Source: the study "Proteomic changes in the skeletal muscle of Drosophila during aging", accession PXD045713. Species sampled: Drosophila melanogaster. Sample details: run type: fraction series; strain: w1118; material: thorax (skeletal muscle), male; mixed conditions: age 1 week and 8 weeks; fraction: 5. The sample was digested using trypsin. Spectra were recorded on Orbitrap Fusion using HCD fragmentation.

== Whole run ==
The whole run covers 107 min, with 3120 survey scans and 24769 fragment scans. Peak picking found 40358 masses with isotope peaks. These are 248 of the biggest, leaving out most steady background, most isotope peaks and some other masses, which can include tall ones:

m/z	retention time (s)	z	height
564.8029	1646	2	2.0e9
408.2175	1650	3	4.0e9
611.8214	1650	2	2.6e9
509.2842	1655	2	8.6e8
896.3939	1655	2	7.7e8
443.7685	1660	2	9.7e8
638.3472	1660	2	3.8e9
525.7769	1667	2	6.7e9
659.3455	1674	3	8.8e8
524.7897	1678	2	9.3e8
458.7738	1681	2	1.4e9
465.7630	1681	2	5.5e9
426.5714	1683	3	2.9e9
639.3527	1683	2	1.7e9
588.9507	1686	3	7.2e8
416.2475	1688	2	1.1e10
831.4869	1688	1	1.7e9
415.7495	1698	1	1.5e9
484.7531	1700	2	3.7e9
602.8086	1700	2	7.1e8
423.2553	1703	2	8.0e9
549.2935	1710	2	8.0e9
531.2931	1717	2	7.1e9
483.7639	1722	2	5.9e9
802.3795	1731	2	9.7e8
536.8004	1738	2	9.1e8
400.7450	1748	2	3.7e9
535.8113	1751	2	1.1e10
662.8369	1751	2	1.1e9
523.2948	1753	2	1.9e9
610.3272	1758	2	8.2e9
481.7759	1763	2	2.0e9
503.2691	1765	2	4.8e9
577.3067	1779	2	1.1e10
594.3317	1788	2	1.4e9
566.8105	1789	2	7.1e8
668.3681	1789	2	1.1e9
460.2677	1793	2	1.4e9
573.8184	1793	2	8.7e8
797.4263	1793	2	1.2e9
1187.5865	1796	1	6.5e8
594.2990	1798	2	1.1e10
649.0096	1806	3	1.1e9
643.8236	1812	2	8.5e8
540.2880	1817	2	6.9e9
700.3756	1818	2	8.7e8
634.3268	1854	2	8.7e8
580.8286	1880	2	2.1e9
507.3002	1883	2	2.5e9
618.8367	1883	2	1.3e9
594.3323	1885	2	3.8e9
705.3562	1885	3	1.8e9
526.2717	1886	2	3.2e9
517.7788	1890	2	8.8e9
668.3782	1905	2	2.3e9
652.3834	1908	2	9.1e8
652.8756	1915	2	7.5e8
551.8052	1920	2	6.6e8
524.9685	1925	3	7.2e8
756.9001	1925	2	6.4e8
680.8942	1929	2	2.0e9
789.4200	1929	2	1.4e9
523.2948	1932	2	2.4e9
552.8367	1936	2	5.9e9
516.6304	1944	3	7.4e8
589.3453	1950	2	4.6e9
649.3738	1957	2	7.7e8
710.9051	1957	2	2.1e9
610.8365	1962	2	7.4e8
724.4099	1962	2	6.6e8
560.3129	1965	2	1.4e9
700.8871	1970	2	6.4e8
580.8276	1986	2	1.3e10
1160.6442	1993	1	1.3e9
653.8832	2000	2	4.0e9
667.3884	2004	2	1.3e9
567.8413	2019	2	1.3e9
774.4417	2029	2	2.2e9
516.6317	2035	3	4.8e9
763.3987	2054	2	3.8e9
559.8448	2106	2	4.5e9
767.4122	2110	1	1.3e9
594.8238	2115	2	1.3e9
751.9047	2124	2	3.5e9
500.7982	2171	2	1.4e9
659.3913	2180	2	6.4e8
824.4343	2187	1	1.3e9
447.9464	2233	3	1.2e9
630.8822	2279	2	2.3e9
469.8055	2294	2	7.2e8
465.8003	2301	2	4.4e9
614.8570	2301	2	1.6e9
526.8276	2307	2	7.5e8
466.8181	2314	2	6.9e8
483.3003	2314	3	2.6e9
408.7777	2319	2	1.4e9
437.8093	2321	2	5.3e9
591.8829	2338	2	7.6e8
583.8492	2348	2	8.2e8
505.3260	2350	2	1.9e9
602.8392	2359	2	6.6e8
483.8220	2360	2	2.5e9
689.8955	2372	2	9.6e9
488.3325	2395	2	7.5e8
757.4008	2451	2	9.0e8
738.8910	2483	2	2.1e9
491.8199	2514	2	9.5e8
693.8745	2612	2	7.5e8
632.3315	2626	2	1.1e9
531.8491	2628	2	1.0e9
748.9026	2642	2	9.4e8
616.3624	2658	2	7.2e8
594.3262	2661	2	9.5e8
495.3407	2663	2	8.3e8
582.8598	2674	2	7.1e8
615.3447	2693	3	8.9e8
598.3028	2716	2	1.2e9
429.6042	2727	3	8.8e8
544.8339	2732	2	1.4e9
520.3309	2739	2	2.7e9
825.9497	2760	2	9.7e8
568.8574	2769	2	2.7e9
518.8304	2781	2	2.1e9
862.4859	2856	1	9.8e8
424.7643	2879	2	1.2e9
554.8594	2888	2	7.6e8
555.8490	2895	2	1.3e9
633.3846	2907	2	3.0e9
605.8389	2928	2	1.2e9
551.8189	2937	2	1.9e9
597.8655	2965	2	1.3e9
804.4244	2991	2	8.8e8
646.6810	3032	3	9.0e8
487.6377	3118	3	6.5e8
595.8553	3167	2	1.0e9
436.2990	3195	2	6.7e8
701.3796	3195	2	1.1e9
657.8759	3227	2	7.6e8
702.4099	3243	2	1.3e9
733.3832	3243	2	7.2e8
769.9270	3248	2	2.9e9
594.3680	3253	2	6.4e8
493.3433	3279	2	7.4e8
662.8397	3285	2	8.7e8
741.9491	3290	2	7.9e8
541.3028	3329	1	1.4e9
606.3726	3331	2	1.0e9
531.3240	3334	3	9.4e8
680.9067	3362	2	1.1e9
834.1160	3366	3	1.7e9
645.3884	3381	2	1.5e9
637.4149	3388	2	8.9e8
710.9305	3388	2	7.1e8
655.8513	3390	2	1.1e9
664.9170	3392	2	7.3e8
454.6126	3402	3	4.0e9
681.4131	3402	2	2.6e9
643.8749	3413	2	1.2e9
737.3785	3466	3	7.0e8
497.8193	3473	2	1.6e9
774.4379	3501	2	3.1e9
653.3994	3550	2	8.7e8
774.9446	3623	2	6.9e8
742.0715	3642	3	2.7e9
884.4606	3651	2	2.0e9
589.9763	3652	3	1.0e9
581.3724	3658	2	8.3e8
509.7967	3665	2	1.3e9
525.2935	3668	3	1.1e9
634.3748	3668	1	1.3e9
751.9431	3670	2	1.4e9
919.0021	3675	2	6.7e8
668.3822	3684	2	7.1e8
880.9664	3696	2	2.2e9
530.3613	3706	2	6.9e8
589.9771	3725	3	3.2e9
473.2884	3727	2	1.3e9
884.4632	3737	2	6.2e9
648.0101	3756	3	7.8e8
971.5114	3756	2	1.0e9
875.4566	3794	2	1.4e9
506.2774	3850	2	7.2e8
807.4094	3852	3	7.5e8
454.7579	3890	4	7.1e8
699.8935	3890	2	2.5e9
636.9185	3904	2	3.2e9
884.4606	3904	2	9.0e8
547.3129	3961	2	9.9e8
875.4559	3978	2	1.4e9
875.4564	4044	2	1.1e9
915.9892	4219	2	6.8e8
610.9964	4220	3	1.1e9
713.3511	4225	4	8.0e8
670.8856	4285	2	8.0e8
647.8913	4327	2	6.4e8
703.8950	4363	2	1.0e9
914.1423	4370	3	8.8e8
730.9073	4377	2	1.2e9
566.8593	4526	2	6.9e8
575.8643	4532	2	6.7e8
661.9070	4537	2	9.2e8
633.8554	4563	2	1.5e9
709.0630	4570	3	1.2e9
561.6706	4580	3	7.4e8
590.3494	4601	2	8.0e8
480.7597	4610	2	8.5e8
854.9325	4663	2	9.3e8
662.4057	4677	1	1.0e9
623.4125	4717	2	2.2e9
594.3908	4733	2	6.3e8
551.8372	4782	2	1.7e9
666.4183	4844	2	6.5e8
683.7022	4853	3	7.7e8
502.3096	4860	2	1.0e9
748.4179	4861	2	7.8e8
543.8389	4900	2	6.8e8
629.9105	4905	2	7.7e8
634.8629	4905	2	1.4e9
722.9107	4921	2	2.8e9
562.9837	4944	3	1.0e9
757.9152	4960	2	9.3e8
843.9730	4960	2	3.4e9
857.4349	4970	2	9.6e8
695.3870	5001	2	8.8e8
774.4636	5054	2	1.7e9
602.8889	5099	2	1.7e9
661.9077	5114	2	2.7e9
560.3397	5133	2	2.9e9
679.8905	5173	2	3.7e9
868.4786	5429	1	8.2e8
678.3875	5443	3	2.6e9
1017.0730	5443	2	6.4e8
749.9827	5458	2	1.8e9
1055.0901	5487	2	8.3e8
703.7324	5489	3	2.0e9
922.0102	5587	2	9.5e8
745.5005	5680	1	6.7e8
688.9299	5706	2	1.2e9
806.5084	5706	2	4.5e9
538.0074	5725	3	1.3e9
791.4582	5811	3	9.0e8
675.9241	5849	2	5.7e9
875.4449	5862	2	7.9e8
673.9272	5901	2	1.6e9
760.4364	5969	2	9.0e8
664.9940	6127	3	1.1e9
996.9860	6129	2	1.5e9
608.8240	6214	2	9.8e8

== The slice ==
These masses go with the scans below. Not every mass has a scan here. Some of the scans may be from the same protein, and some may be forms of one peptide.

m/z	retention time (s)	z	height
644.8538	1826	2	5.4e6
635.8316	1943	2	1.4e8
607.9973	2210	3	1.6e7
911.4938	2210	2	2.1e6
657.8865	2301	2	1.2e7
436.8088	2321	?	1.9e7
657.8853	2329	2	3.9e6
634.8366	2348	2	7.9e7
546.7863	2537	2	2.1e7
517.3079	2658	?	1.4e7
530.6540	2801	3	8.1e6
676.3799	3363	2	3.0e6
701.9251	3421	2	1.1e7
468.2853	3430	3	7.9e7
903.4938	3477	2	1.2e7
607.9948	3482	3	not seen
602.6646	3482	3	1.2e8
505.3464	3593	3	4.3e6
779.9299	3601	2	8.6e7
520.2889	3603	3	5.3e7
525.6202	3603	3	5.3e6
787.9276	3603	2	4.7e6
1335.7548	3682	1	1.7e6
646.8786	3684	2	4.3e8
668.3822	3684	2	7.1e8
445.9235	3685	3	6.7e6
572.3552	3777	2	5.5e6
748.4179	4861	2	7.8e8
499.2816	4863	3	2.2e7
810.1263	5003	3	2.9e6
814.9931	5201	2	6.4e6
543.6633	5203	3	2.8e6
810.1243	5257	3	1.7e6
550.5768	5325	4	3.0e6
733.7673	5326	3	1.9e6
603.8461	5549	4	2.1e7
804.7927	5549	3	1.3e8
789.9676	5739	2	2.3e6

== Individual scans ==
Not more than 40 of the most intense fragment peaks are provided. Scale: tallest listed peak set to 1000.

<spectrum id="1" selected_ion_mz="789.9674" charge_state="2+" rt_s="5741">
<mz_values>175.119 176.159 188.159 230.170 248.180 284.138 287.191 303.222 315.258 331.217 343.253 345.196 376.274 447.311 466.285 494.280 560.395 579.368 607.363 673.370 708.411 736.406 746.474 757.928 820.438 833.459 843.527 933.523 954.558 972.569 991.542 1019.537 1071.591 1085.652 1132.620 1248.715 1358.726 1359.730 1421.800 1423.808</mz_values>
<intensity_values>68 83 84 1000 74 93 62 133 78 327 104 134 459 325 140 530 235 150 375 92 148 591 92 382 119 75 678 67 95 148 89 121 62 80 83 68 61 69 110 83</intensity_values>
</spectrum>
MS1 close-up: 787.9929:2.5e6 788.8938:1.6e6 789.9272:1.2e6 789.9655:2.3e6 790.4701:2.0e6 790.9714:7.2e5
Assigned peaks: 230.17 is whole tag, 284.14 is int. PW, 303.22 is a1, 331.22 is b1, 376.27 is y1, 447.31 is y2, 466.29 is a2, 494.28 is b2, 560.40 is y3, 579.37 is a3, 607.36 is b3, 708.41 is a4, 736.41 is b4, 746.47 is y4, 833.46 is b5, 843.53 is y5, 954.56 is y6-H2O, 972.57 is y6, 991.54 is a6, 1019.54 is b6, 1085.65 is y7, 1132.62 is b7, 1248.72 is y8
Candidate peptides: {"(tmt)-TYIEPWLAK(tmt)": "near certain"}
Protein: FI06802p (CG31120-RB, B8A3W8)

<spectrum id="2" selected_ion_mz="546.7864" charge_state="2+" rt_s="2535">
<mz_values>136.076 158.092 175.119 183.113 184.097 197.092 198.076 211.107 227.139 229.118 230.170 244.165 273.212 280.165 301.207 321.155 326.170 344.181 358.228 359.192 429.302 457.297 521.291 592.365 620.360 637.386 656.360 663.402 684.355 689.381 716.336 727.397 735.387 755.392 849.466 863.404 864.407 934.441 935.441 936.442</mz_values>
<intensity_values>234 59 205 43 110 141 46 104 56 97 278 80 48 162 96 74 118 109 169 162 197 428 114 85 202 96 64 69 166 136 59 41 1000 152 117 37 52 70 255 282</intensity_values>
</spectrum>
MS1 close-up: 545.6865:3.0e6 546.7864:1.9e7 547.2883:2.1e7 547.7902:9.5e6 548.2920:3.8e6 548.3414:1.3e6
Assigned peaks: 136.08 is imm Y, 158.09 is y1-NH3, 175.12 is y1, 230.17 is whole tag, 321.16 is y2-NH3, 521.29 is b3, 656.36 is a4, 684.36 is b4, 716.34 is y6, 727.40 is a5, 755.39 is b5
Candidate peptides: {"(tmt)-FGSYAYR": "near certain"}
Protein: Chitinase-like protein Idgf4 (Idgf4, Q9W303) (or a close relative)

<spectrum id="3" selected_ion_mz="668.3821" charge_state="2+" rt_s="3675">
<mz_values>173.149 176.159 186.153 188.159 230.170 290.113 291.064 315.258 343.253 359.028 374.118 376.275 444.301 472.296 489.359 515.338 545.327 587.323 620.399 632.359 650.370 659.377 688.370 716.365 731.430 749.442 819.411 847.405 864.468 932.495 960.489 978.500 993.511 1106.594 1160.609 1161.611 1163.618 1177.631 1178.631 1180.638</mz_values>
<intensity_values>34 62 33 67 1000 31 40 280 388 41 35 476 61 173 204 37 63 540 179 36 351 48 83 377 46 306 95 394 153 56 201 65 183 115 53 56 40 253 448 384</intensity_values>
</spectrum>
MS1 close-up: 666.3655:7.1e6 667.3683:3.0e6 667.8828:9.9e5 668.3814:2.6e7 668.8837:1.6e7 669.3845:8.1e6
Assigned peaks: 230.17 is whole tag, 315.26 is a1, 343.25 is b1, 374.12 is int. EDE, 376.28 is y1, 444.30 is a2, 472.30 is b2, 489.36 is y2, 587.32 is b3, 620.40 is y3, 659.38 is precursor-H2O++, 688.37 is a4, 716.37 is b4, 731.43 is y4-H2O, 749.44 is y4, 819.41 is a5, 847.41 is b5, 864.47 is y5, 932.50 is a6, 960.49 is b6, 993.51 is y6
Candidate peptides: {"(tmt)-LEDEMIK(tmt)": "near certain"}
Protein: IP16008p (CG4898-RF, Q058U3)

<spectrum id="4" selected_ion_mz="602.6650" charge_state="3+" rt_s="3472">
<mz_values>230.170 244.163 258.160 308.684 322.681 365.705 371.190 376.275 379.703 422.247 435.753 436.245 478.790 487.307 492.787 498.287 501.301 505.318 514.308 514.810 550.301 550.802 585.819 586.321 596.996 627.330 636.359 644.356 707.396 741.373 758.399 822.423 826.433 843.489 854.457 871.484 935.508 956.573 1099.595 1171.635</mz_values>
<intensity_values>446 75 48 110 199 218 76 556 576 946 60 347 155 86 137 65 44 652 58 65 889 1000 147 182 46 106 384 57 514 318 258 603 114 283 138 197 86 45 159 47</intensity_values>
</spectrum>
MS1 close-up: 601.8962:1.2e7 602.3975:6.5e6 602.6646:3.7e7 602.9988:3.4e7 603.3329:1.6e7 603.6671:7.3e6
Assigned peaks: 230.17 is whole tag, 258.16 is b2++, 322.68 is b3++, 371.19 is b4-NH3++, 376.28 is y1, 379.70 is b4++, 436.25 is b5++, 487.31 is y2-H2O, 492.79 is b6++, 498.29 is b2-NH3, 505.32 is y2, 550.30 is b7++, 550.80 is b7++ iso1, 585.82 is b8++, 586.32 is b8++ iso1, 597.00 is precursor-NH3+++, 627.33 is b3-NH3, 636.36 is y3, 644.36 is b3, 707.40 is y4, 741.37 is b4-NH3, 758.40 is b4, 822.42 is y5, 843.49 is a5, 854.46 is b5-NH3, 871.48 is b5, 935.51 is y6, 1099.60 is b7
Candidate peptides: {"(tmt)-REENLIDAMEK(tmt)": "near certain"}
Protein: Short stop, isoform H (shot, A1Z9J3)

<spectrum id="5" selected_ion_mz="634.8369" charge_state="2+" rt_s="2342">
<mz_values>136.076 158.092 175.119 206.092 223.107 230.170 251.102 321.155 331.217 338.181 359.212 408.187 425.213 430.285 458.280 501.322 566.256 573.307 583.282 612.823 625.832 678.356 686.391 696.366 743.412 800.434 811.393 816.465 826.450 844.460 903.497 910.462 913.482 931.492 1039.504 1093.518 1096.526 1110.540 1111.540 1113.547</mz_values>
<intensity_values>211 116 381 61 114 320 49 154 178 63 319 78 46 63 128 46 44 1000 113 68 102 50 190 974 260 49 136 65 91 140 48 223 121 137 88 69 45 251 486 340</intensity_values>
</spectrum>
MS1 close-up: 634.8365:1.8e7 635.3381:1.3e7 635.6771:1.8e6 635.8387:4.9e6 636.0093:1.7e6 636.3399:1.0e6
Assigned peaks: 136.08 is imm Y, 158.09 is y1-NH3, 175.12 is y1, 223.11 is int. SY-CO, 230.17 is whole tag, 251.10 is int. SY, 321.16 is y2-NH3, 331.22 is a1, 338.18 is y2, 359.21 is b1, 408.19 is y3-NH3, 425.21 is y3, 430.29 is a2, 458.28 is b2, 566.26 is y5-NH3, 573.31 is b3, 583.28 is y5, 625.83 is precursor-H2O++, 678.36 is y6-H2O, 686.39 is b4, 696.37 is y6, 743.41 is b5, 811.39 is y7, 816.47 is a6, 826.45 is b6-H2O, 844.46 is b6, 903.50 is a7, 910.46 is y8, 913.48 is b7-H2O, 931.49 is b7
Candidate peptides: {"(tmt)-EVDIGTSYR": "near certain"}
Protein: Crossveinless d (cv-d, Q9VF24)

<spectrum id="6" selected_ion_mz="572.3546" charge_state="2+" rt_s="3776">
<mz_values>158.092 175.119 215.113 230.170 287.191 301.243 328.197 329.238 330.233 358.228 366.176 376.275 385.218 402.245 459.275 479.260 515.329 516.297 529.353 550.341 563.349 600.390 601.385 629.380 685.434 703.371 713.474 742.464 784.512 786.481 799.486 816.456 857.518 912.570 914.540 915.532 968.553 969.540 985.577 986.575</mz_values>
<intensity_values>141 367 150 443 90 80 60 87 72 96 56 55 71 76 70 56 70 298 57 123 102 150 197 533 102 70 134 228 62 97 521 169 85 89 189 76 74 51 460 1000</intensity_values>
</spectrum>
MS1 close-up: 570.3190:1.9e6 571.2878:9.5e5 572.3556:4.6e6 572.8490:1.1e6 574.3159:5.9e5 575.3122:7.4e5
Assigned peaks: 158.09 is y1-NH3, 175.12 is y1, 215.11 is y2-NH3, 230.17 is whole tag, 287.19 is b1, 328.20 is y3-NH3, 330.23 is a2, 358.23 is b2, 385.22 is y4-NH3, 402.25 is y4, 459.28 is b3, 515.33 is y5, 516.30 is b4, 563.35 is precursor-H2O++, 601.39 is a5, 629.38 is b5, 685.43 is y7, 742.46 is b6, 786.48 is y8, 799.49 is b7, 857.52 is y9, 912.57 is b8
Candidate peptides: {"(tmt)-GATGILGLGR": "near certain"}
Protein: GH08978p (Dmel\CG10126, Q86PF4)

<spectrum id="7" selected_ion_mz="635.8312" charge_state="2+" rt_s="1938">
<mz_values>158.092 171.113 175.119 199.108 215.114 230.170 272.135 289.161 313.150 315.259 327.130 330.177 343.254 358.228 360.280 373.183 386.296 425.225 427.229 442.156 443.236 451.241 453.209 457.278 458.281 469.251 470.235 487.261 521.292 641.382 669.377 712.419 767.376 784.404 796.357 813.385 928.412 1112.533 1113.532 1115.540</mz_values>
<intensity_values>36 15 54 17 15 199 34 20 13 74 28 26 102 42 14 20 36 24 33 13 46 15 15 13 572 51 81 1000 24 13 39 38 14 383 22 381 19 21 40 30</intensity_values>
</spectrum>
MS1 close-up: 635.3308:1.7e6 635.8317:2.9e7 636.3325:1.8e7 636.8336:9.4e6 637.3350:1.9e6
Assigned peaks: 158.09 is y1-NH3, 171.11 is int. PT-CO, 175.12 is y1, 199.11 is int. PT, 215.11 is y2-NH3, 230.17 is whole tag, 272.14 is y3-NH3, 289.16 is y3, 313.15 is int. PTGG, 315.26 is a1, 327.13 is int. DPN, 343.25 is b1, 373.18 is y4-NH3, 442.16 is int. DPND, 458.28 is b2, 469.25 is y5-H2O, 470.24 is y5-NH3, 487.26 is y5, 641.38 is a4, 669.38 is b4, 767.38 is b5-NH3, 784.40 is b5, 796.36 is y8-NH3, 813.39 is y8, 928.41 is y9
Candidate peptides: {"(tmt)-LDPNDPTGGR": "near certain"}
Protein: Crossveinless d (cv-d, Q9VF24)

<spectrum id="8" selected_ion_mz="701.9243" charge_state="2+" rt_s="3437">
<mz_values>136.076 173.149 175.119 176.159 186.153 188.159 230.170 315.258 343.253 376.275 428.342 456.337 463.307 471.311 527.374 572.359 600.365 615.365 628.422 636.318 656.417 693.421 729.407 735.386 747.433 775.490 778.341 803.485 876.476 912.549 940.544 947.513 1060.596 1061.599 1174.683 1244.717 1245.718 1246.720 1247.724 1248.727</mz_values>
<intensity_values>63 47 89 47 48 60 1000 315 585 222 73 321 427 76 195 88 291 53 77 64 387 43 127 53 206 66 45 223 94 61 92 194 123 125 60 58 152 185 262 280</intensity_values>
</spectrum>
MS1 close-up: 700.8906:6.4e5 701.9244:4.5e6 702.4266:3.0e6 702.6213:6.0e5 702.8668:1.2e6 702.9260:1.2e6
Assigned peaks: 230.17 is whole tag, 315.26 is a1, 343.25 is b1, 376.28 is y1, 428.34 is a2, 456.34 is b2, 463.31 is y2, 527.37 is b3, 600.37 is y3, 628.42 is a4, 656.42 is b4, 747.43 is y4, 775.49 is a5, 803.49 is b5, 876.48 is y5, 912.55 is a6, 940.54 is b6, 947.51 is y6, 1060.60 is y7, 1061.60 is y7 iso1
Candidate peptides: {"(tmt)-LIAEFHSK(tmt)": "near certain"}
Protein: Trehalase (Treh, Q9W2M2)

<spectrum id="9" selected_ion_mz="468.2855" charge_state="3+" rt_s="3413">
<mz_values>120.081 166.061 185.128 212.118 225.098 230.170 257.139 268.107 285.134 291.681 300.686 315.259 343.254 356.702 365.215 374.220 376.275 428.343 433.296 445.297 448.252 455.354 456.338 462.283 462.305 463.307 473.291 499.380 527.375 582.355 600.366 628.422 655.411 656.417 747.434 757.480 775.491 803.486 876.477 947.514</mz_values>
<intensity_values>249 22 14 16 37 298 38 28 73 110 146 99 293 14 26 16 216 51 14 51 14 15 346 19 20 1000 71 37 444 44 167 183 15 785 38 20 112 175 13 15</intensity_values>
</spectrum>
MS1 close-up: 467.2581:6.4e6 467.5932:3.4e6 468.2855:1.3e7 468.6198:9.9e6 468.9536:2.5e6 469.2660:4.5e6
Same neutral mass as scan 8, in a different charge state and at about the same time. Shared peaks include that scan's b4, b5, y1, y2, y3, y4, y5 and y6.
Assigned peaks: 120.08 is imm F, 185.13 is int. IA, 225.10 is int. HS, 230.17 is whole tag, 257.14 is int. FH-CO, 285.13 is int. FH, 291.68 is y3-H2O++, 300.69 is y3++, 315.26 is a1, 343.25 is b1, 365.22 is y4-H2O++, 374.22 is y4++, 376.28 is y1, 428.34 is a2, 445.30 is y2-H2O, 456.34 is b2, 462.28 is precursor-H2O+++, 463.31 is y2, 499.38 is a3, 527.38 is b3, 582.36 is y3-H2O, 600.37 is y3, 628.42 is a4, 656.42 is b4, 747.43 is y4, 775.49 is a5, 803.49 is b5, 876.48 is y5, 947.51 is y6
Candidate peptides: {"(tmt)-LIAEFHSK(tmt)": "near certain"}
Protein: Trehalase (Treh, Q9W2M2)

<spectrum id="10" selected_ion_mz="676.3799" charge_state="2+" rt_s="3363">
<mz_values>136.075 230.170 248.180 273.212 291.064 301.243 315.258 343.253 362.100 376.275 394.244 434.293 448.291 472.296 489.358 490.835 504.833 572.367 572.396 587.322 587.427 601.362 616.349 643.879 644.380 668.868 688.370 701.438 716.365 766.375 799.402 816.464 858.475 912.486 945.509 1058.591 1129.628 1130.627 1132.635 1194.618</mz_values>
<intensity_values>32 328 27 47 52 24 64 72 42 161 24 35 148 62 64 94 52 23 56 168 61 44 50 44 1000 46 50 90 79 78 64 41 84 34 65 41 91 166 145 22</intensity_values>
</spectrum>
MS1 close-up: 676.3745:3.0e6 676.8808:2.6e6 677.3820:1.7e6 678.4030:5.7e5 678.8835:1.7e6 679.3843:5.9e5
Against scan 3, this peptide measures about 16.00 Da heavier. Recurring here: that scan's b1, b2, b3, b4, y1 and y2.
Assigned peaks: 230.17 is whole tag, 315.26 is a1, 343.25 is b1, 376.28 is y1, 472.30 is b2, 489.36 is y2, 572.40 is y3-CH4SO, 587.32 is b3, 644.38 is precursor-CH4SO++, 688.37 is a4, 701.44 is y4-CH4SO, 716.37 is b4, 799.40 is b5-CH4SO, 816.46 is y5-CH4SO, 912.49 is b6-CH4SO, 945.51 is y6-CH4SO
Candidate peptides: {"(tmt)-LEDEM(ox)IK(tmt)": "near certain"}
Protein: IP16008p (CG4898-RF, Q058U3)

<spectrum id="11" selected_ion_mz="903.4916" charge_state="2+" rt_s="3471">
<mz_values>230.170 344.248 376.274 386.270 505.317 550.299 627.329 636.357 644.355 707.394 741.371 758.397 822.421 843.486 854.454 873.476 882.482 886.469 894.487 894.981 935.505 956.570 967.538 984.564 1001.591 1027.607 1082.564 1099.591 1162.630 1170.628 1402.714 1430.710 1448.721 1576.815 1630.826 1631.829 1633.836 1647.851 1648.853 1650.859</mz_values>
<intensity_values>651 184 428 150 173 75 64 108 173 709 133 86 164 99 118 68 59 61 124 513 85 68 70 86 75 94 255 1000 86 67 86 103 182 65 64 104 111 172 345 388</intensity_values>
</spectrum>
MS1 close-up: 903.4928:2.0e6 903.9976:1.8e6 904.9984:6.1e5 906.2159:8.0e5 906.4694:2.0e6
The same neutral mass as scan 4, at another charge and at about the same time. Shared peaks include scan 4's b7, b7++, y1, y2, y3, y4, y5 and y6.
Assigned peaks: 230.17 is whole tag, 376.27 is y1, 386.27 is b1, 505.32 is y2, 550.30 is b7++, 627.33 is b3-NH3, 636.36 is y3, 644.36 is b3, 707.39 is y4, 741.37 is b4-NH3, 758.40 is b4, 822.42 is y5, 854.45 is b5-NH3, 894.49 is precursor-H2O++, 894.98 is precursor-NH3++, 935.51 is y6, 956.57 is a6, 967.54 is b6-NH3, 984.56 is b6, 1082.56 is b7-NH3, 1099.59 is b7, 1162.63 is y8, 1170.63 is b8, 1402.71 is y10-H2O, 1430.71 is b10
Candidate peptides: {"(tmt)-REENLIDAMEK(tmt)": "near certain"}
Protein: Short stop, isoform H (shot, A1Z9J3)

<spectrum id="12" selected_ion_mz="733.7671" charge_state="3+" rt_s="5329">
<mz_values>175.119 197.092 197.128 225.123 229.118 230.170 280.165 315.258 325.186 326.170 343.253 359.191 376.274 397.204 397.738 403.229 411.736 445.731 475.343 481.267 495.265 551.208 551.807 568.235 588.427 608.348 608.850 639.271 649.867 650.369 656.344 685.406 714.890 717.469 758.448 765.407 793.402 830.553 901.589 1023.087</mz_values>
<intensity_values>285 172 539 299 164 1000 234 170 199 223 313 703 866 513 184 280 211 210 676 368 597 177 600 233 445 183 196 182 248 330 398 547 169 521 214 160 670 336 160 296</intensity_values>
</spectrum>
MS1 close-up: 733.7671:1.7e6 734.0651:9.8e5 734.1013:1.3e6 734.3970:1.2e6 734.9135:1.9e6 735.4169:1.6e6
Assigned peaks: 175.12 is y1, 230.17 is whole tag, 315.26 is a1, 343.25 is b1, 403.23 is y3, 411.74 is b5++, 685.41 is b4
Candidate peptides: {"(tmt)-LLNDHLLYLK(tmt)DVER": "very likely"}
Protein: Short stop, isoform H (shot, A1Z9J3)

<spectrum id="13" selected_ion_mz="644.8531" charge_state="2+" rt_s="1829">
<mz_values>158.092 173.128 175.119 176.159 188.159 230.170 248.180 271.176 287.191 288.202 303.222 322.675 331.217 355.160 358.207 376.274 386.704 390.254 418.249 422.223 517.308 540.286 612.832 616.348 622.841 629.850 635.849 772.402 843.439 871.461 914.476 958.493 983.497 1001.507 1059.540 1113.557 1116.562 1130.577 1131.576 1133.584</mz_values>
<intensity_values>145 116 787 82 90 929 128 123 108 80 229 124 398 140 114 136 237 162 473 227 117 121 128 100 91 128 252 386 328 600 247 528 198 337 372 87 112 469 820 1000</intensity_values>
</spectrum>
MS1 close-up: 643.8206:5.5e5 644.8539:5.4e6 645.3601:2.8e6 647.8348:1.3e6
Assigned peaks: 158.09 is y1-NH3, 175.12 is y1, 230.17 is whole tag, 271.18 is y2-NH3, 288.20 is y2, 303.22 is a1, 331.22 is b1, 355.16 is int. PEQ, 358.21 is y3-NH3, 390.25 is a2, 418.25 is b2, 517.31 is y5, 635.85 is precursor-H2O++, 772.40 is b5, 843.44 is b6, 871.46 is y8, 914.48 is b7, 958.49 is y9, 983.50 is b8-H2O, 1001.51 is b8
Candidate peptides: {"(tmt)-TSPEQAASIR": "near certain"}
Protein: Short stop, isoform H (shot, A1Z9J3)

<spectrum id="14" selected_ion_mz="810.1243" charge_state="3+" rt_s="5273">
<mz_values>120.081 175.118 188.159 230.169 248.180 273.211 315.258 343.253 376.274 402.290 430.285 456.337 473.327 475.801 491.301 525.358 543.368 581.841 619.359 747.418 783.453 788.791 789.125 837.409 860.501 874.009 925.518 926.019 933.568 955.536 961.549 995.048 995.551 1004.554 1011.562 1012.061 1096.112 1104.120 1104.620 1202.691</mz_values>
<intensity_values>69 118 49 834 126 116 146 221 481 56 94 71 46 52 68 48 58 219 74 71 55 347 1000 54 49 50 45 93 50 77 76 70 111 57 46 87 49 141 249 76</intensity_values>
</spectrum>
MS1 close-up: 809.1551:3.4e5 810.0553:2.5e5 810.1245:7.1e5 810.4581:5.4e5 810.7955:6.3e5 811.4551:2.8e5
Assigned peaks: 230.17 is whole tag, 315.26 is a1, 343.25 is b1, 376.27 is y1, 402.29 is a2, 430.29 is b2, 491.30 is y2, 619.36 is y3, 747.42 is y4, 788.79 is precursor-CH4SO+++, 860.50 is y5, 961.55 is y6, 1202.69 is y8
Candidate peptides: {"(tmt)-LSM(ox)PALRPDQITLQQDK(tmt)": "near certain"}
Protein: Short stop, isoform H (shot, A1Z9J3)

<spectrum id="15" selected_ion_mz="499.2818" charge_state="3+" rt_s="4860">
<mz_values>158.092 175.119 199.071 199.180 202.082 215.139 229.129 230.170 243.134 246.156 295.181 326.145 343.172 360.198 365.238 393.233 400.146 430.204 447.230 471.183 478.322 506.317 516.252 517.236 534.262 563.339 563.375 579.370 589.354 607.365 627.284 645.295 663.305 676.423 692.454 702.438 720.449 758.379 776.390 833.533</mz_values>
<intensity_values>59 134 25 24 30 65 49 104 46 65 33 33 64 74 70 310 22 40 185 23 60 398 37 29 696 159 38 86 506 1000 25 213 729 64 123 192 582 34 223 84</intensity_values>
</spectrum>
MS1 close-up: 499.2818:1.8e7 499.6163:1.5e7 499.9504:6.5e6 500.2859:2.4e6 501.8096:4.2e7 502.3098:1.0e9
Assigned peaks: 158.09 is y1-NH3, 175.12 is y1, 202.08 is int. SN, 215.14 is int. LT, 229.13 is y2-NH3, 230.17 is whole tag, 243.13 is int. LE, 246.16 is y2, 343.17 is y3-NH3, 360.20 is y3, 365.24 is a1, 393.23 is b1, 430.20 is y4-NH3, 447.23 is y4, 478.32 is a2, 506.32 is b2, 516.25 is y5-H2O, 517.24 is y5-NH3, 534.26 is y5, 579.37 is a3, 589.35 is b3-H2O, 607.37 is b3, 645.30 is y6-H2O, 663.31 is y6, 692.45 is a4, 702.44 is b4-H2O, 720.45 is b4, 758.38 is y7-H2O, 776.39 is y7, 833.53 is b5
Candidate peptides: {"(tmt)-YLTLLESSNAR": "near certain"}
Protein: Chitinase-like protein Idgf4 (Idgf4, Q9W303)

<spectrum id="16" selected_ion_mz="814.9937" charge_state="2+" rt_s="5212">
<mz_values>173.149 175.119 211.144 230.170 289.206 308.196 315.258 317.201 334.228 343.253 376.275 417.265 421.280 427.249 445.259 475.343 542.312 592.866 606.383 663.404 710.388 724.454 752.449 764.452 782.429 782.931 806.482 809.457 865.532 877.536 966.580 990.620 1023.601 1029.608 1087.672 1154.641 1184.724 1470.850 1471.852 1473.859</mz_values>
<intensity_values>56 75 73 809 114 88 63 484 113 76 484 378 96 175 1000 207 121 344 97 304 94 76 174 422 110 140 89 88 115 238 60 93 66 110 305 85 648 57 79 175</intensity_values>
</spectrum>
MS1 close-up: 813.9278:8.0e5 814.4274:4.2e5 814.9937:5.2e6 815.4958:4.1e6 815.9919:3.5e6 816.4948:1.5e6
Assigned peaks: 211.14 is int. PL, 230.17 is whole tag, 289.21 is a1, 308.20 is int. PPL, 317.20 is b1, 376.28 is y1, 417.27 is a2, 421.28 is int. PPLL, 427.25 is b2-H2O, 445.26 is b2, 475.34 is y2, 542.31 is b3, 592.87 is y9++, 606.38 is y3, 663.40 is y4, 724.45 is a5, 752.45 is b5, 764.45 is y5, 806.48 is precursor-NH3++, 865.53 is b6, 877.54 is y6, 966.58 is b7, 990.62 is y7, 1023.60 is b8, 1087.67 is y8, 1154.64 is b9, 1184.72 is y9
Candidate peptides: {"(tmt)-SQPPLLTGMVK(tmt)": "near certain"}
Protein: Trehalase (Treh, Q9W2M2)

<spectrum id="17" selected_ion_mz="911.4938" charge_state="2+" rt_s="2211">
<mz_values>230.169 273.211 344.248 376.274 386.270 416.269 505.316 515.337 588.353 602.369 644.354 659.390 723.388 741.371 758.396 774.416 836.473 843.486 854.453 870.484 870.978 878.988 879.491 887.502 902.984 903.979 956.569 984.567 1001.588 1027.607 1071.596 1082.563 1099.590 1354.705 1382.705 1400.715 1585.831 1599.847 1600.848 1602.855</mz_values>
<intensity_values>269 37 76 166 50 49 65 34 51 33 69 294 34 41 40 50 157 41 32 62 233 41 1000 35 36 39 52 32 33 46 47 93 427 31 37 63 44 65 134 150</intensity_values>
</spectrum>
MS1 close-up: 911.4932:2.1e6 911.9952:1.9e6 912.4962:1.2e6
Against scan 4, this peptide measures about 16.00 Da heavier. The peaks in common include that scan's b3, b4, b7, y1 and y2. Shifted by that mass: scan 4's y4 to 723.39.
Assigned peaks: 230.17 is whole tag, 376.27 is y1, 386.27 is b1, 505.32 is y2, 588.35 is y3-CH4SO, 644.35 is b3, 659.39 is y4-CH4SO, 723.39 is y4, 741.37 is b4-NH3, 758.40 is b4, 774.42 is y5-CH4SO, 854.45 is b5-NH3, 879.49 is precursor-CH4SO++, 887.50 is y6-CH4SO, 902.98 is precursor-NH3++, 956.57 is a6, 984.57 is b6, 1071.60 is a7, 1082.56 is b7-NH3, 1099.59 is b7, 1382.71 is b10-CH4SO
Candidate peptides: {"(tmt)-REENLIDAM(ox)EK(tmt)": "near certain"}
Protein: Short stop, isoform H (shot, A1Z9J3)

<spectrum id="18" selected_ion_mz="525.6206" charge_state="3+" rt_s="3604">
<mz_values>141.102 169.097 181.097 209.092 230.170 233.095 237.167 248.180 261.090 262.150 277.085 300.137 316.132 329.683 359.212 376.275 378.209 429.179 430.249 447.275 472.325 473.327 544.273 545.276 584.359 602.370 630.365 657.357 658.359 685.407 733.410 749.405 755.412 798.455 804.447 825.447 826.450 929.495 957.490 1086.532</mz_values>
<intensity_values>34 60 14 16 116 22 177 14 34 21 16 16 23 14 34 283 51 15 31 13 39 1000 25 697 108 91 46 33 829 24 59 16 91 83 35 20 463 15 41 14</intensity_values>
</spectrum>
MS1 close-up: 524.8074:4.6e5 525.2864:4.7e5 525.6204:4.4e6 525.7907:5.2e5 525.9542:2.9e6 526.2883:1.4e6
Assigned peaks: 141.10 is int. PA-CO, 169.10 is int. PA, 230.17 is whole tag, 237.17 is y2++, 277.09 is int. M(ox)E, 316.13 is int. PAM(ox), 359.21 is b1, 376.28 is y1, 430.25 is b2, 473.33 is y2, 545.28 is b3, 584.36 is y3-H2O, 602.37 is y3, 630.37 is a4, 658.36 is b4, 685.41 is y4-CH4SO, 749.41 is y4, 755.41 is b5, 798.46 is a6, 826.45 is b6
Candidate peptides: {"(tmt)-EADLPAM(ox)EPK(tmt)": "near certain"}
Protein: Short stop, isoform H (shot, A1Z9J3)

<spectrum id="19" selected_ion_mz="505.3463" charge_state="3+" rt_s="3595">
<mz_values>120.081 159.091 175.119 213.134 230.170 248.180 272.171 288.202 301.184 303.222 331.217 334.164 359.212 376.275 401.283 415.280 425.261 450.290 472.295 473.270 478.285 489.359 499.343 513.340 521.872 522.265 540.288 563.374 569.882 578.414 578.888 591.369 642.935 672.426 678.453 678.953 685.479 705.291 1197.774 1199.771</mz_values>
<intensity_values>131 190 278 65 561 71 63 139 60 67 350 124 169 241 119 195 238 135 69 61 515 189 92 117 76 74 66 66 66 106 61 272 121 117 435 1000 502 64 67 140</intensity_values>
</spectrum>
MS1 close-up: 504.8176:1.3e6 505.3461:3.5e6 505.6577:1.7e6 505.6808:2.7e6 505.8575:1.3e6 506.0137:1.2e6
Assigned peaks: 230.17 is whole tag, 331.22 is a1, 359.21 is b1, 376.28 is y1, 415.28 is b3++, 472.30 is b2, 489.36 is y2, 499.34 is precursor-H2O+++, 513.34 is b5++, 521.87 is y5++, 569.88 is b6++, 578.41 is y6++, 685.48 is y4
Candidate peptides: {"(tmt)-ELK(tmt)PVLK(tmt)": "near certain"}
Protein: Gp150, isoform D (Gp150, Q8MLT4)

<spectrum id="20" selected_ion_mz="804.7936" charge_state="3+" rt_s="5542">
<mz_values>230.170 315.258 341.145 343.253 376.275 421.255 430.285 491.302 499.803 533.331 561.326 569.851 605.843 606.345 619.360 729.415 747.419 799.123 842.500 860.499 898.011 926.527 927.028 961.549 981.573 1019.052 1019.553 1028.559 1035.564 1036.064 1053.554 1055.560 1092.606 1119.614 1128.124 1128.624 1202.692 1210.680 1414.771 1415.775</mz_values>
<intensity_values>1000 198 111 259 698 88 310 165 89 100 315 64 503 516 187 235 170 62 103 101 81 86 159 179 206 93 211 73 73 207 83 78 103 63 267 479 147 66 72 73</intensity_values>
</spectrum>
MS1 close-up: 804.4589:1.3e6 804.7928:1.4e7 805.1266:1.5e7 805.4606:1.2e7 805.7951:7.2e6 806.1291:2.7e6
Relative to scan 14, the neutral mass is about 15.99 Da lighter. Recurring here: scan 14's b2, y1, y2, y3, y4, y5, y6 and y8.
Assigned peaks: 230.17 is whole tag, 315.26 is a1, 341.15 is int. PDQ, 343.25 is b1, 376.28 is y1, 430.29 is b2, 491.30 is y2, 499.80 is b7++, 533.33 is a3, 561.33 is b3, 605.84 is b9++, 606.35 is b9++ iso1, 619.36 is y3, 729.42 is b5, 747.42 is y4, 799.12 is precursor-NH3+++, 842.50 is b6, 860.50 is y5, 926.53 is y14++, 927.03 is y14++ iso1, 961.55 is y6, 981.57 is b7-NH3, 1019.05 is b16++, 1019.55 is b16++ iso1, 1035.56 is y16++, 1202.69 is y8, 1210.68 is b9, 1414.77 is y10, 1415.78 is y10 iso1
Candidate peptides: {"(tmt)-LSMPALRPDQITLQQDK(tmt)": "near certain"}
Protein: Short stop, isoform H (shot, A1Z9J3)

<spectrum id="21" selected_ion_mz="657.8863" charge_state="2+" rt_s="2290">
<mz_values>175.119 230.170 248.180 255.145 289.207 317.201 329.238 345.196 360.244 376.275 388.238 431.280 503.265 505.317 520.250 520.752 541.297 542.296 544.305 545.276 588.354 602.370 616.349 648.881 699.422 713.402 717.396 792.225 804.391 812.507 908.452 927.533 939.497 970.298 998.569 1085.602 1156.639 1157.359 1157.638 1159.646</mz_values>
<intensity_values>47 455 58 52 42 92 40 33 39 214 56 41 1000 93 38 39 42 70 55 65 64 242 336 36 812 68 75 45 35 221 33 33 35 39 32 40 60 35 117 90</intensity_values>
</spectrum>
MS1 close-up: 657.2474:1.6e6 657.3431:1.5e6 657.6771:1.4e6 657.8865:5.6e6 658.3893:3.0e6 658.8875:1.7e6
Assigned peaks: 230.17 is whole tag, 289.21 is a1, 317.20 is b1, 360.24 is a2, 376.28 is y1, 388.24 is b2, 503.27 is b3, 505.32 is y2, 588.35 is a4, 602.37 is y3, 616.35 is b4, 648.88 is precursor-H2O++, 699.42 is y4, 713.40 is b5, 812.51 is y5, 927.53 is y6, 939.50 is b7, 998.57 is y7
Candidate peptides: {"(tmt)-SADLPPEK(tmt)": "near certain"}
Protein: UDP-glucuronosyltransferase (Ugt49B1, Q9W2J4)

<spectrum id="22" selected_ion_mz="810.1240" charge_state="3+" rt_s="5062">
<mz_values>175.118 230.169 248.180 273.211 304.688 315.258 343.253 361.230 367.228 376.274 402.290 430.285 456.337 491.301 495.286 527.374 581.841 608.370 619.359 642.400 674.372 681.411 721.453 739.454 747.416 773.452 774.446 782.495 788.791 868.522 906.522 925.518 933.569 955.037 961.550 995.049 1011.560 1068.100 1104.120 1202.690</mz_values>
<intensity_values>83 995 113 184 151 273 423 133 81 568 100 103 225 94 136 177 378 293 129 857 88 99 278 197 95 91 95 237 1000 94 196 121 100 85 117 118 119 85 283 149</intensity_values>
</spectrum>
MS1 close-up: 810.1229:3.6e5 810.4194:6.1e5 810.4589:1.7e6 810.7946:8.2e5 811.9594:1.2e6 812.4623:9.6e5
Same precursor as scan 14, but 4 min earlier. Shared peaks include scan 14's b1, b2, y1, y2, y3, y4, y6 and y8.
Assigned peaks: 230.17 is whole tag, 315.26 is a1, 343.25 is b1, 376.27 is y1, 402.29 is a2, 430.29 is b2, 491.30 is y2, 619.36 is y3, 674.37 is b4, 681.41 is b5-CH4SO, 747.42 is y4, 788.79 is precursor-CH4SO+++, 961.55 is y6, 1202.69 is y8
Candidate peptides: {"(tmt)-LSM(ox)PALRPDQITLQQDK(tmt)": "near certain"}
Protein: Short stop, isoform H (shot, A1Z9J3)

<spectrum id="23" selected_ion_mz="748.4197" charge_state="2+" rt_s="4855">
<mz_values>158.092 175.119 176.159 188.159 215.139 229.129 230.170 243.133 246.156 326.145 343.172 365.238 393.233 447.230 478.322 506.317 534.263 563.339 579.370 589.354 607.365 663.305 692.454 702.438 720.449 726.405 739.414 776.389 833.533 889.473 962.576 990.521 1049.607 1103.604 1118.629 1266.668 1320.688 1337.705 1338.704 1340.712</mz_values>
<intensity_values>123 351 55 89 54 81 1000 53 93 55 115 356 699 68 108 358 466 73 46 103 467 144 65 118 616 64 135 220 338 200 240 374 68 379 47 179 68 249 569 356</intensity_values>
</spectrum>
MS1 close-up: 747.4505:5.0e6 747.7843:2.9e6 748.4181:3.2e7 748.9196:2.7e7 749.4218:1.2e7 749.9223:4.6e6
The same neutral mass as scan 15, in a different charge state and at about the same time. Recurring here: scan 15's b4, b5, y1, y2, y4, y5, y6 and y7.
Assigned peaks: 158.09 is y1-NH3, 175.12 is y1, 215.14 is int. LT, 229.13 is y2-NH3, 230.17 is whole tag, 243.13 is int. LE, 246.16 is y2, 343.17 is y3-NH3, 365.24 is a1, 393.23 is b1, 447.23 is y4, 478.32 is a2, 506.32 is b2, 534.26 is y5, 579.37 is a3, 589.35 is b3-H2O, 607.37 is b3, 663.31 is y6, 692.45 is a4, 702.44 is b4-H2O, 720.45 is b4, 739.41 is precursor-H2O++, 776.39 is y7, 833.53 is b5, 889.47 is y8, 962.58 is b6, 990.52 is y9, 1049.61 is b7, 1103.60 is y10, 1118.63 is b8-H2O
Candidate peptides: {"(tmt)-YLTLLESSNAR": "near certain"}
Protein: Chitinase-like protein Idgf4 (Idgf4, Q9W303)

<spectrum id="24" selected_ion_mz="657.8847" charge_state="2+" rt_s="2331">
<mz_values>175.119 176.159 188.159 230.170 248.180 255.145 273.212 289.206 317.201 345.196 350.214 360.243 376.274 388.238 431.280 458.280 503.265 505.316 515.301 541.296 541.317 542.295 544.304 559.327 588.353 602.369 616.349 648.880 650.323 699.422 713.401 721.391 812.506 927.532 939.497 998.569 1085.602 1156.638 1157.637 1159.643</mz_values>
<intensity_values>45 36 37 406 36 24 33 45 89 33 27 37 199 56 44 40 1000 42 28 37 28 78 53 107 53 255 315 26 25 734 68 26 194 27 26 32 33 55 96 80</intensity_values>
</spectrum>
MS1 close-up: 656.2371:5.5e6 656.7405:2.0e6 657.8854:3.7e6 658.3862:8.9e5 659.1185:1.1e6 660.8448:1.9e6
Same precursor as scan 21. Recurring here: that scan's b7, y1, y2, y3, y4, y5, y6 and y7.
Assigned peaks: 230.17 is whole tag, 289.21 is a1, 317.20 is b1, 350.21 is y4++, 360.24 is a2, 376.27 is y1, 388.24 is b2, 503.27 is b3, 505.32 is y2, 588.35 is a4, 602.37 is y3, 616.35 is b4, 648.88 is precursor-H2O++, 699.42 is y4, 713.40 is b5, 812.51 is y5, 927.53 is y6, 939.50 is b7, 998.57 is y7
Candidate peptides: {"(tmt)-SADLPPEK(tmt)": "near certain"}
Protein: UDP-glucuronosyltransferase (Ugt49B1, Q9W2J4)

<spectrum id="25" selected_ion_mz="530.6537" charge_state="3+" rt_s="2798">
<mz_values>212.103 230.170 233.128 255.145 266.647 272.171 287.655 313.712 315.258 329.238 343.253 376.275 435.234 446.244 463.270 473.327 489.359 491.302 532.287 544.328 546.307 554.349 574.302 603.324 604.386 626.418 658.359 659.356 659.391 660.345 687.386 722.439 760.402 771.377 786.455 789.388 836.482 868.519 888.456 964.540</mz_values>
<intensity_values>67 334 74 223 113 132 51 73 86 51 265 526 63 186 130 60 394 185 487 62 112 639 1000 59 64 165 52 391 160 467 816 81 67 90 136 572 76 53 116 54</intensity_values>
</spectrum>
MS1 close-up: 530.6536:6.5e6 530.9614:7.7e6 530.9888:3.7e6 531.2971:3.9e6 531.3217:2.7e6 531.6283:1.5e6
Assigned peaks: 230.17 is whole tag, 313.71 is y3++, 315.26 is a1, 343.25 is b1, 376.28 is y1, 489.36 is y2, 554.35 is b3, 626.42 is y3, 722.44 is b5, 836.48 is b6, 868.52 is y5, 964.54 is b7
Candidate peptides: {"(tmt)-LPNPANQHLK(tmt)": "near certain"}
Protein: Chitinase-like protein Idgf4 (Idgf4, Q9W303)

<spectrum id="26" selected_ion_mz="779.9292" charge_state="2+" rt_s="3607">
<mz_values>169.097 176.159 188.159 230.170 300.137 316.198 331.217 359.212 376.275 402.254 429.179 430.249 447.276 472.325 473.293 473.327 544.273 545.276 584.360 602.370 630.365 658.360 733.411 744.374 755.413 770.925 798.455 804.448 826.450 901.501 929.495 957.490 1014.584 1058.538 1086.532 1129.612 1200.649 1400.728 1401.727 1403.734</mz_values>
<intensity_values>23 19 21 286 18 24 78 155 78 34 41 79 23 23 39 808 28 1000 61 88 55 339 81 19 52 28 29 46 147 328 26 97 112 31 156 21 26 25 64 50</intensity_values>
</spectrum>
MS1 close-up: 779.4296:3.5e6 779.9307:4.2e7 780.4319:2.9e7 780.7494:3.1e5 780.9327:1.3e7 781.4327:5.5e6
Relative to scan 18, this peptide measures about 16.00 Da lighter. The peaks in common include that scan's b2, b3, b4, b5, b6, y1, y2 and y3. Shifted by that mass: that scan's y4 to 733.41.
Assigned peaks: 169.10 is int. PA, 230.17 is whole tag, 300.14 is int. PAM, 331.22 is a1, 359.21 is b1, 376.28 is y1, 402.25 is a2, 429.18 is int. PAME, 430.25 is b2, 473.33 is y2, 545.28 is b3, 584.36 is y3-H2O, 602.37 is y3, 630.37 is a4, 658.36 is b4, 733.41 is y4, 755.41 is b5, 770.93 is precursor-H2O++, 798.46 is a6, 804.45 is y5, 826.45 is b6, 901.50 is y6, 929.50 is a7, 957.49 is b7, 1014.58 is y7, 1058.54 is a8, 1086.53 is b8, 1129.61 is y8, 1200.65 is y9
Candidate peptides: {"(tmt)-EADLPAMEPK(tmt)": "near certain"}
Protein: Short stop, isoform H (shot, A1Z9J3)

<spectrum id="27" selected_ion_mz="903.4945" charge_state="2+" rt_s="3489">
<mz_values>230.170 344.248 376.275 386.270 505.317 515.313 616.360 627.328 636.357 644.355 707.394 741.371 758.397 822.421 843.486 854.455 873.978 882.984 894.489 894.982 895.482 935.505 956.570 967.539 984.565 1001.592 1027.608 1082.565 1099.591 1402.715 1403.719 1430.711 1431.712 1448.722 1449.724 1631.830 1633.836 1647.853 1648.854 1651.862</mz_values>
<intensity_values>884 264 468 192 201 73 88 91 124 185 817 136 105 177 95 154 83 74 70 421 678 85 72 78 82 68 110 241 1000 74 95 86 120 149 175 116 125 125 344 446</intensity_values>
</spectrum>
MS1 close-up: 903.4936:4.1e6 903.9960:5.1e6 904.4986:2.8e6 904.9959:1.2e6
Same neutral mass as scan 4, at another charge and at about the same time. The peaks in common include scan 4's b4, b7, y1, y2, y3, y4, y5 and y6.
Assigned peaks: 230.17 is whole tag, 376.28 is y1, 386.27 is b1, 505.32 is y2, 515.31 is b2, 616.36 is a3, 627.33 is b3-NH3, 636.36 is y3, 644.36 is b3, 707.39 is y4, 741.37 is b4-NH3, 758.40 is b4, 822.42 is y5, 854.46 is b5-NH3, 894.49 is precursor-H2O++, 894.98 is precursor-NH3++, 895.48 is precursor-NH3++ iso1, 935.51 is y6, 956.57 is a6, 967.54 is b6-NH3, 984.57 is b6, 1082.57 is b7-NH3, 1099.59 is b7, 1402.72 is y10-H2O, 1403.72 is y10-H2O iso1, 1430.71 is b10, 1431.71 is b10 iso1
Candidate peptides: {"(tmt)-REENLIDAMEK(tmt)": "near certain"}
Protein: Short stop, isoform H (shot, A1Z9J3)

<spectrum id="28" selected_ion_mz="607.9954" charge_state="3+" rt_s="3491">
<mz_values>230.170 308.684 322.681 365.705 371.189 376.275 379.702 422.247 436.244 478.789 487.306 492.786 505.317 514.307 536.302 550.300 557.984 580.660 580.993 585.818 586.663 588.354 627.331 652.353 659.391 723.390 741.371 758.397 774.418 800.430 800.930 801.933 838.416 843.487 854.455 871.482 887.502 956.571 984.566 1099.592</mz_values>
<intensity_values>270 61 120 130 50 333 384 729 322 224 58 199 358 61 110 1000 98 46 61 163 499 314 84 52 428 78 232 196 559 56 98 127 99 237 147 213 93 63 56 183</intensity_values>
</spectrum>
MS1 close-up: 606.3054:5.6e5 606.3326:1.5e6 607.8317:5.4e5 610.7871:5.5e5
The same neutral mass as scan 17, at another charge, but 21 min later. Shared peaks include that scan's b4, b6, b7, y1, y2 and y4.
Assigned peaks: 230.17 is whole tag, 322.68 is b3++, 371.19 is b4-NH3++, 376.28 is y1, 379.70 is b4++, 436.24 is b5++, 487.31 is y2-H2O, 492.79 is b6++, 505.32 is y2, 550.30 is b7++, 585.82 is b8++, 586.66 is precursor-CH4SO+++, 588.35 is y3-CH4SO, 627.33 is b3-NH3, 652.35 is y3, 659.39 is y4-CH4SO, 723.39 is y4, 741.37 is b4-NH3, 758.40 is b4, 774.42 is y5-CH4SO, 838.42 is y5, 843.49 is a5, 854.46 is b5-NH3, 871.48 is b5, 887.50 is y6-CH4SO, 956.57 is a6, 984.57 is b6, 1099.59 is b7
Candidate peptides: {"(tmt)-REENLIDAM(ox)EK(tmt)": "near certain"}
Protein: Short stop, isoform H (shot, A1Z9J3)

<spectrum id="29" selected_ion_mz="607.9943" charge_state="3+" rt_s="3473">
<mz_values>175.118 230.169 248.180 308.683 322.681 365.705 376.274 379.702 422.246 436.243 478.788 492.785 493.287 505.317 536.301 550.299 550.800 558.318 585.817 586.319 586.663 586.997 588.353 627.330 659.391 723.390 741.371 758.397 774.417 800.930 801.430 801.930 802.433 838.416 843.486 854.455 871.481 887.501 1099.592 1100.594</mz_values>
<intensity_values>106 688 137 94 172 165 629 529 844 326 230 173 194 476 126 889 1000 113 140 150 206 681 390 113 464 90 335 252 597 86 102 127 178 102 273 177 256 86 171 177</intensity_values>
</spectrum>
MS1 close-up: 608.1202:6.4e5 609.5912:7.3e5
Same precursor as scan 28 and at about the same time. Shared peaks include scan 28's b6++, b7, b7++, b8++, y1, y2, y4 and y5.
Assigned peaks: 230.17 is whole tag, 322.68 is b3++, 376.27 is y1, 379.70 is b4++, 436.24 is b5++, 492.79 is b6++, 493.29 is b6++ iso1, 505.32 is y2, 550.30 is b7++, 550.80 is b7++ iso1, 585.82 is b8++, 586.32 is b8++ iso1, 586.66 is precursor-CH4SO+++, 588.35 is y3-CH4SO, 627.33 is b3-NH3, 659.39 is y4-CH4SO, 723.39 is y4, 741.37 is b4-NH3, 758.40 is b4, 774.42 is y5-CH4SO, 838.42 is y5, 843.49 is a5, 854.46 is b5-NH3, 871.48 is b5, 887.50 is y6-CH4SO, 1099.59 is b7, 1100.59 is b7 iso1
Candidate peptides: {"(tmt)-REENLIDAM(ox)EK(tmt)": "near certain"}
Protein: Short stop, isoform H (shot, A1Z9J3)

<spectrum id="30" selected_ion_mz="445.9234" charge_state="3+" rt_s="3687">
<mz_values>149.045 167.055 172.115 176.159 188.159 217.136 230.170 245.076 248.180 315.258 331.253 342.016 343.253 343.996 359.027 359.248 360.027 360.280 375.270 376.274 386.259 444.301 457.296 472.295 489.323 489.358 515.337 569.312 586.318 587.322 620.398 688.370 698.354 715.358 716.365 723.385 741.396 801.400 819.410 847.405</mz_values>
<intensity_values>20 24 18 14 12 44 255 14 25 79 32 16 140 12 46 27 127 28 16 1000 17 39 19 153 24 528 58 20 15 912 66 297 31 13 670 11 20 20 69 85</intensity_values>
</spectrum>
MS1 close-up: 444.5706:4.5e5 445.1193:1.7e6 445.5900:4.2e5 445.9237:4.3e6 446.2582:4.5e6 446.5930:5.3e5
Same neutral mass as scan 3, in a different charge state and at about the same time. Shared peaks include that scan's b1, b2, b3, b4, b5, y1, y2 and y3.
Assigned peaks: 230.17 is whole tag, 245.08 is int. ED, 315.26 is a1, 343.25 is b1, 359.25 is y1-NH3, 376.27 is y1, 444.30 is a2, 472.30 is b2, 489.36 is y2, 569.31 is b3-H2O, 587.32 is b3, 620.40 is y3, 688.37 is a4, 698.35 is b4-H2O, 716.37 is b4, 819.41 is a5, 847.41 is b5
Candidate peptides: {"(tmt)-LEDEMIK(tmt)": "near certain"}
Protein: IP16008p (CG4898-RF, Q058U3)

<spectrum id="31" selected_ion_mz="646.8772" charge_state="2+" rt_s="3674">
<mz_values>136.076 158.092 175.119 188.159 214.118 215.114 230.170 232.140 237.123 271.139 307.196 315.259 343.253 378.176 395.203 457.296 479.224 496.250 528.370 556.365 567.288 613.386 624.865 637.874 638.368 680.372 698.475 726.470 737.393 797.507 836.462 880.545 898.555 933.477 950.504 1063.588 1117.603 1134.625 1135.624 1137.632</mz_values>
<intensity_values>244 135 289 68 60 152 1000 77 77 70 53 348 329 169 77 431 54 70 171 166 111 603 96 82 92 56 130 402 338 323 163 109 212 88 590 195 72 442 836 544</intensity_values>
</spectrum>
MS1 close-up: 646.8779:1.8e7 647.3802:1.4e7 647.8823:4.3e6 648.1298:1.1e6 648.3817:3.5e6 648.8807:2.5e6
Assigned peaks: 136.08 is imm Y, 158.09 is y1-NH3, 175.12 is y1, 214.12 is int. NV, 215.11 is y2-NH3, 230.17 is whole tag, 232.14 is y2, 271.14 is int. NVG, 315.26 is a1, 343.25 is b1, 378.18 is y3-NH3, 395.20 is y3, 457.30 is b2, 479.22 is y4-NH3, 496.25 is y4, 528.37 is a3, 556.37 is b3, 567.29 is y5, 613.39 is b4, 637.87 is precursor-H2O++, 638.37 is precursor-NH3++, 680.37 is y6, 698.48 is a5, 726.47 is b5, 737.39 is y7, 797.51 is b6, 836.46 is y8, 880.55 is b7-H2O, 898.56 is b7, 933.48 is y9-NH3, 950.50 is y9
Candidate peptides: {"(tmt)-INVGIATYGR": "near certain"}
Protein: Chitinase-like protein Idgf4 (Idgf4, Q9W303)

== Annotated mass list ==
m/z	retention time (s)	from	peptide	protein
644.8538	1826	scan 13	(tmt)-TSPEQAASIR	shot
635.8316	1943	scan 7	(tmt)-LDPNDPTGGR	cv-d
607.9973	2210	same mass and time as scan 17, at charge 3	(tmt)-REENLIDAM(ox)EK(tmt)	shot
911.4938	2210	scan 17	(tmt)-REENLIDAM(ox)EK(tmt)	shot
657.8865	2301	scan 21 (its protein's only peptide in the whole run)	(tmt)-SADLPPEK(tmt)	Ugt49B1 (rests on one peptide)
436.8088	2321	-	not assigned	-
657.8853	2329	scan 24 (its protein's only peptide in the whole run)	(tmt)-SADLPPEK(tmt)	Ugt49B1 (rests on one peptide)
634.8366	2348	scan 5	(tmt)-EVDIGTSYR	cv-d
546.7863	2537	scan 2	(tmt)-FGSYAYR	Idgf4 (or a close relative)
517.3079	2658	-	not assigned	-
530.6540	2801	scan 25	(tmt)-LPNPANQHLK(tmt)	Idgf4
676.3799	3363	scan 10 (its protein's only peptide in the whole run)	(tmt)-LEDEM(ox)IK(tmt)	IP16008p (Q058U3) (rests on one peptide)
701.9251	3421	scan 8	(tmt)-LIAEFHSK(tmt)	Treh
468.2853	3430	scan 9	(tmt)-LIAEFHSK(tmt)	Treh
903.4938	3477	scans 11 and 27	(tmt)-REENLIDAMEK(tmt)	shot
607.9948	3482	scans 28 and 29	(tmt)-REENLIDAM(ox)EK(tmt)	shot
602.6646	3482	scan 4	(tmt)-REENLIDAMEK(tmt)	shot
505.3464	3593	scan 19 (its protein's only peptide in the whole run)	(tmt)-ELK(tmt)PVLK(tmt)	Gp150 (rests on one peptide)
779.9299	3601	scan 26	(tmt)-EADLPAMEPK(tmt)	shot
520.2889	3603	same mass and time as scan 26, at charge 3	(tmt)-EADLPAMEPK(tmt)	shot
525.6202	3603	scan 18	(tmt)-EADLPAM(ox)EPK(tmt)	shot
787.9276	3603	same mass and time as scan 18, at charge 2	(tmt)-EADLPAM(ox)EPK(tmt)	shot
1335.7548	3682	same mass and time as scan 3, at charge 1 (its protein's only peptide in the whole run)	(tmt)-LEDEMIK(tmt)	IP16008p (Q058U3) (rests on one peptide)
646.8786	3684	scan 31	(tmt)-INVGIATYGR	Idgf4
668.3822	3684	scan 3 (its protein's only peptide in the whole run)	(tmt)-LEDEMIK(tmt)	IP16008p (Q058U3) (rests on one peptide)
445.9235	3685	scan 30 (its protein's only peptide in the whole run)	(tmt)-LEDEMIK(tmt)	IP16008p (Q058U3) (rests on one peptide)
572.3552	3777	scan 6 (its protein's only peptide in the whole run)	(tmt)-GATGILGLGR	GH08978p (Q86PF4) (rests on one peptide)
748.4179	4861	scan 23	(tmt)-YLTLLESSNAR	Idgf4
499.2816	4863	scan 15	(tmt)-YLTLLESSNAR	Idgf4
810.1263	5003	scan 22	(tmt)-LSM(ox)PALRPDQITLQQDK(tmt)	shot
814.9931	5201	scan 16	(tmt)-SQPPLLTGMVK(tmt)	Treh
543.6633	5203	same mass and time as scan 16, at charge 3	(tmt)-SQPPLLTGMVK(tmt)	Treh
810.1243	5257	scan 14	(tmt)-LSM(ox)PALRPDQITLQQDK(tmt)	shot
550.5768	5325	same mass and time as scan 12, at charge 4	(tmt)-LLNDHLLYLK(tmt)DVER	shot
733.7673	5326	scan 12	(tmt)-LLNDHLLYLK(tmt)DVER	shot
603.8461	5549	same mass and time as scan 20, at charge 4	(tmt)-LSMPALRPDQITLQQDK(tmt)	shot
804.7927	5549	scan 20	(tmt)-LSMPALRPDQITLQQDK(tmt)	shot
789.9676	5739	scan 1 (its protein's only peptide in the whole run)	(tmt)-TYIEPWLAK(tmt)	FI06802p (B8A3W8) (rests on one peptide)

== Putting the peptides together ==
- Scans 2, 15, 23, 25 and 31: 4 peptides of Chitinase-like protein Idgf4 (Idgf4, Q9W303). These scans cover residues 122-132, 293-302, 346-355 and 371-377 of its 442 residues. 1 of the peptides could also come from a close relative.
- Scans 4, 11, 12, 13, 14, 17, 18, 20, 22, 26, 27, 28 and 29: 5 peptides of Short stop, isoform H (shot, A1Z9J3). These scans cover residues 7003-7012, 7114-7130, 7409-7419, 7489-7498 and 8339-8352 of its 8805 residues.
- Scans 5 and 7: 2 peptides of Crossveinless d (cv-d, Q9VF24). These scans cover residues 290-299 and 358-366 of its 1470 residues.
- Scans 8, 9 and 16: 2 peptides of Trehalase (Treh, Q9W2M2). These scans cover residues 247-257 and 383-390 of its 596 residues.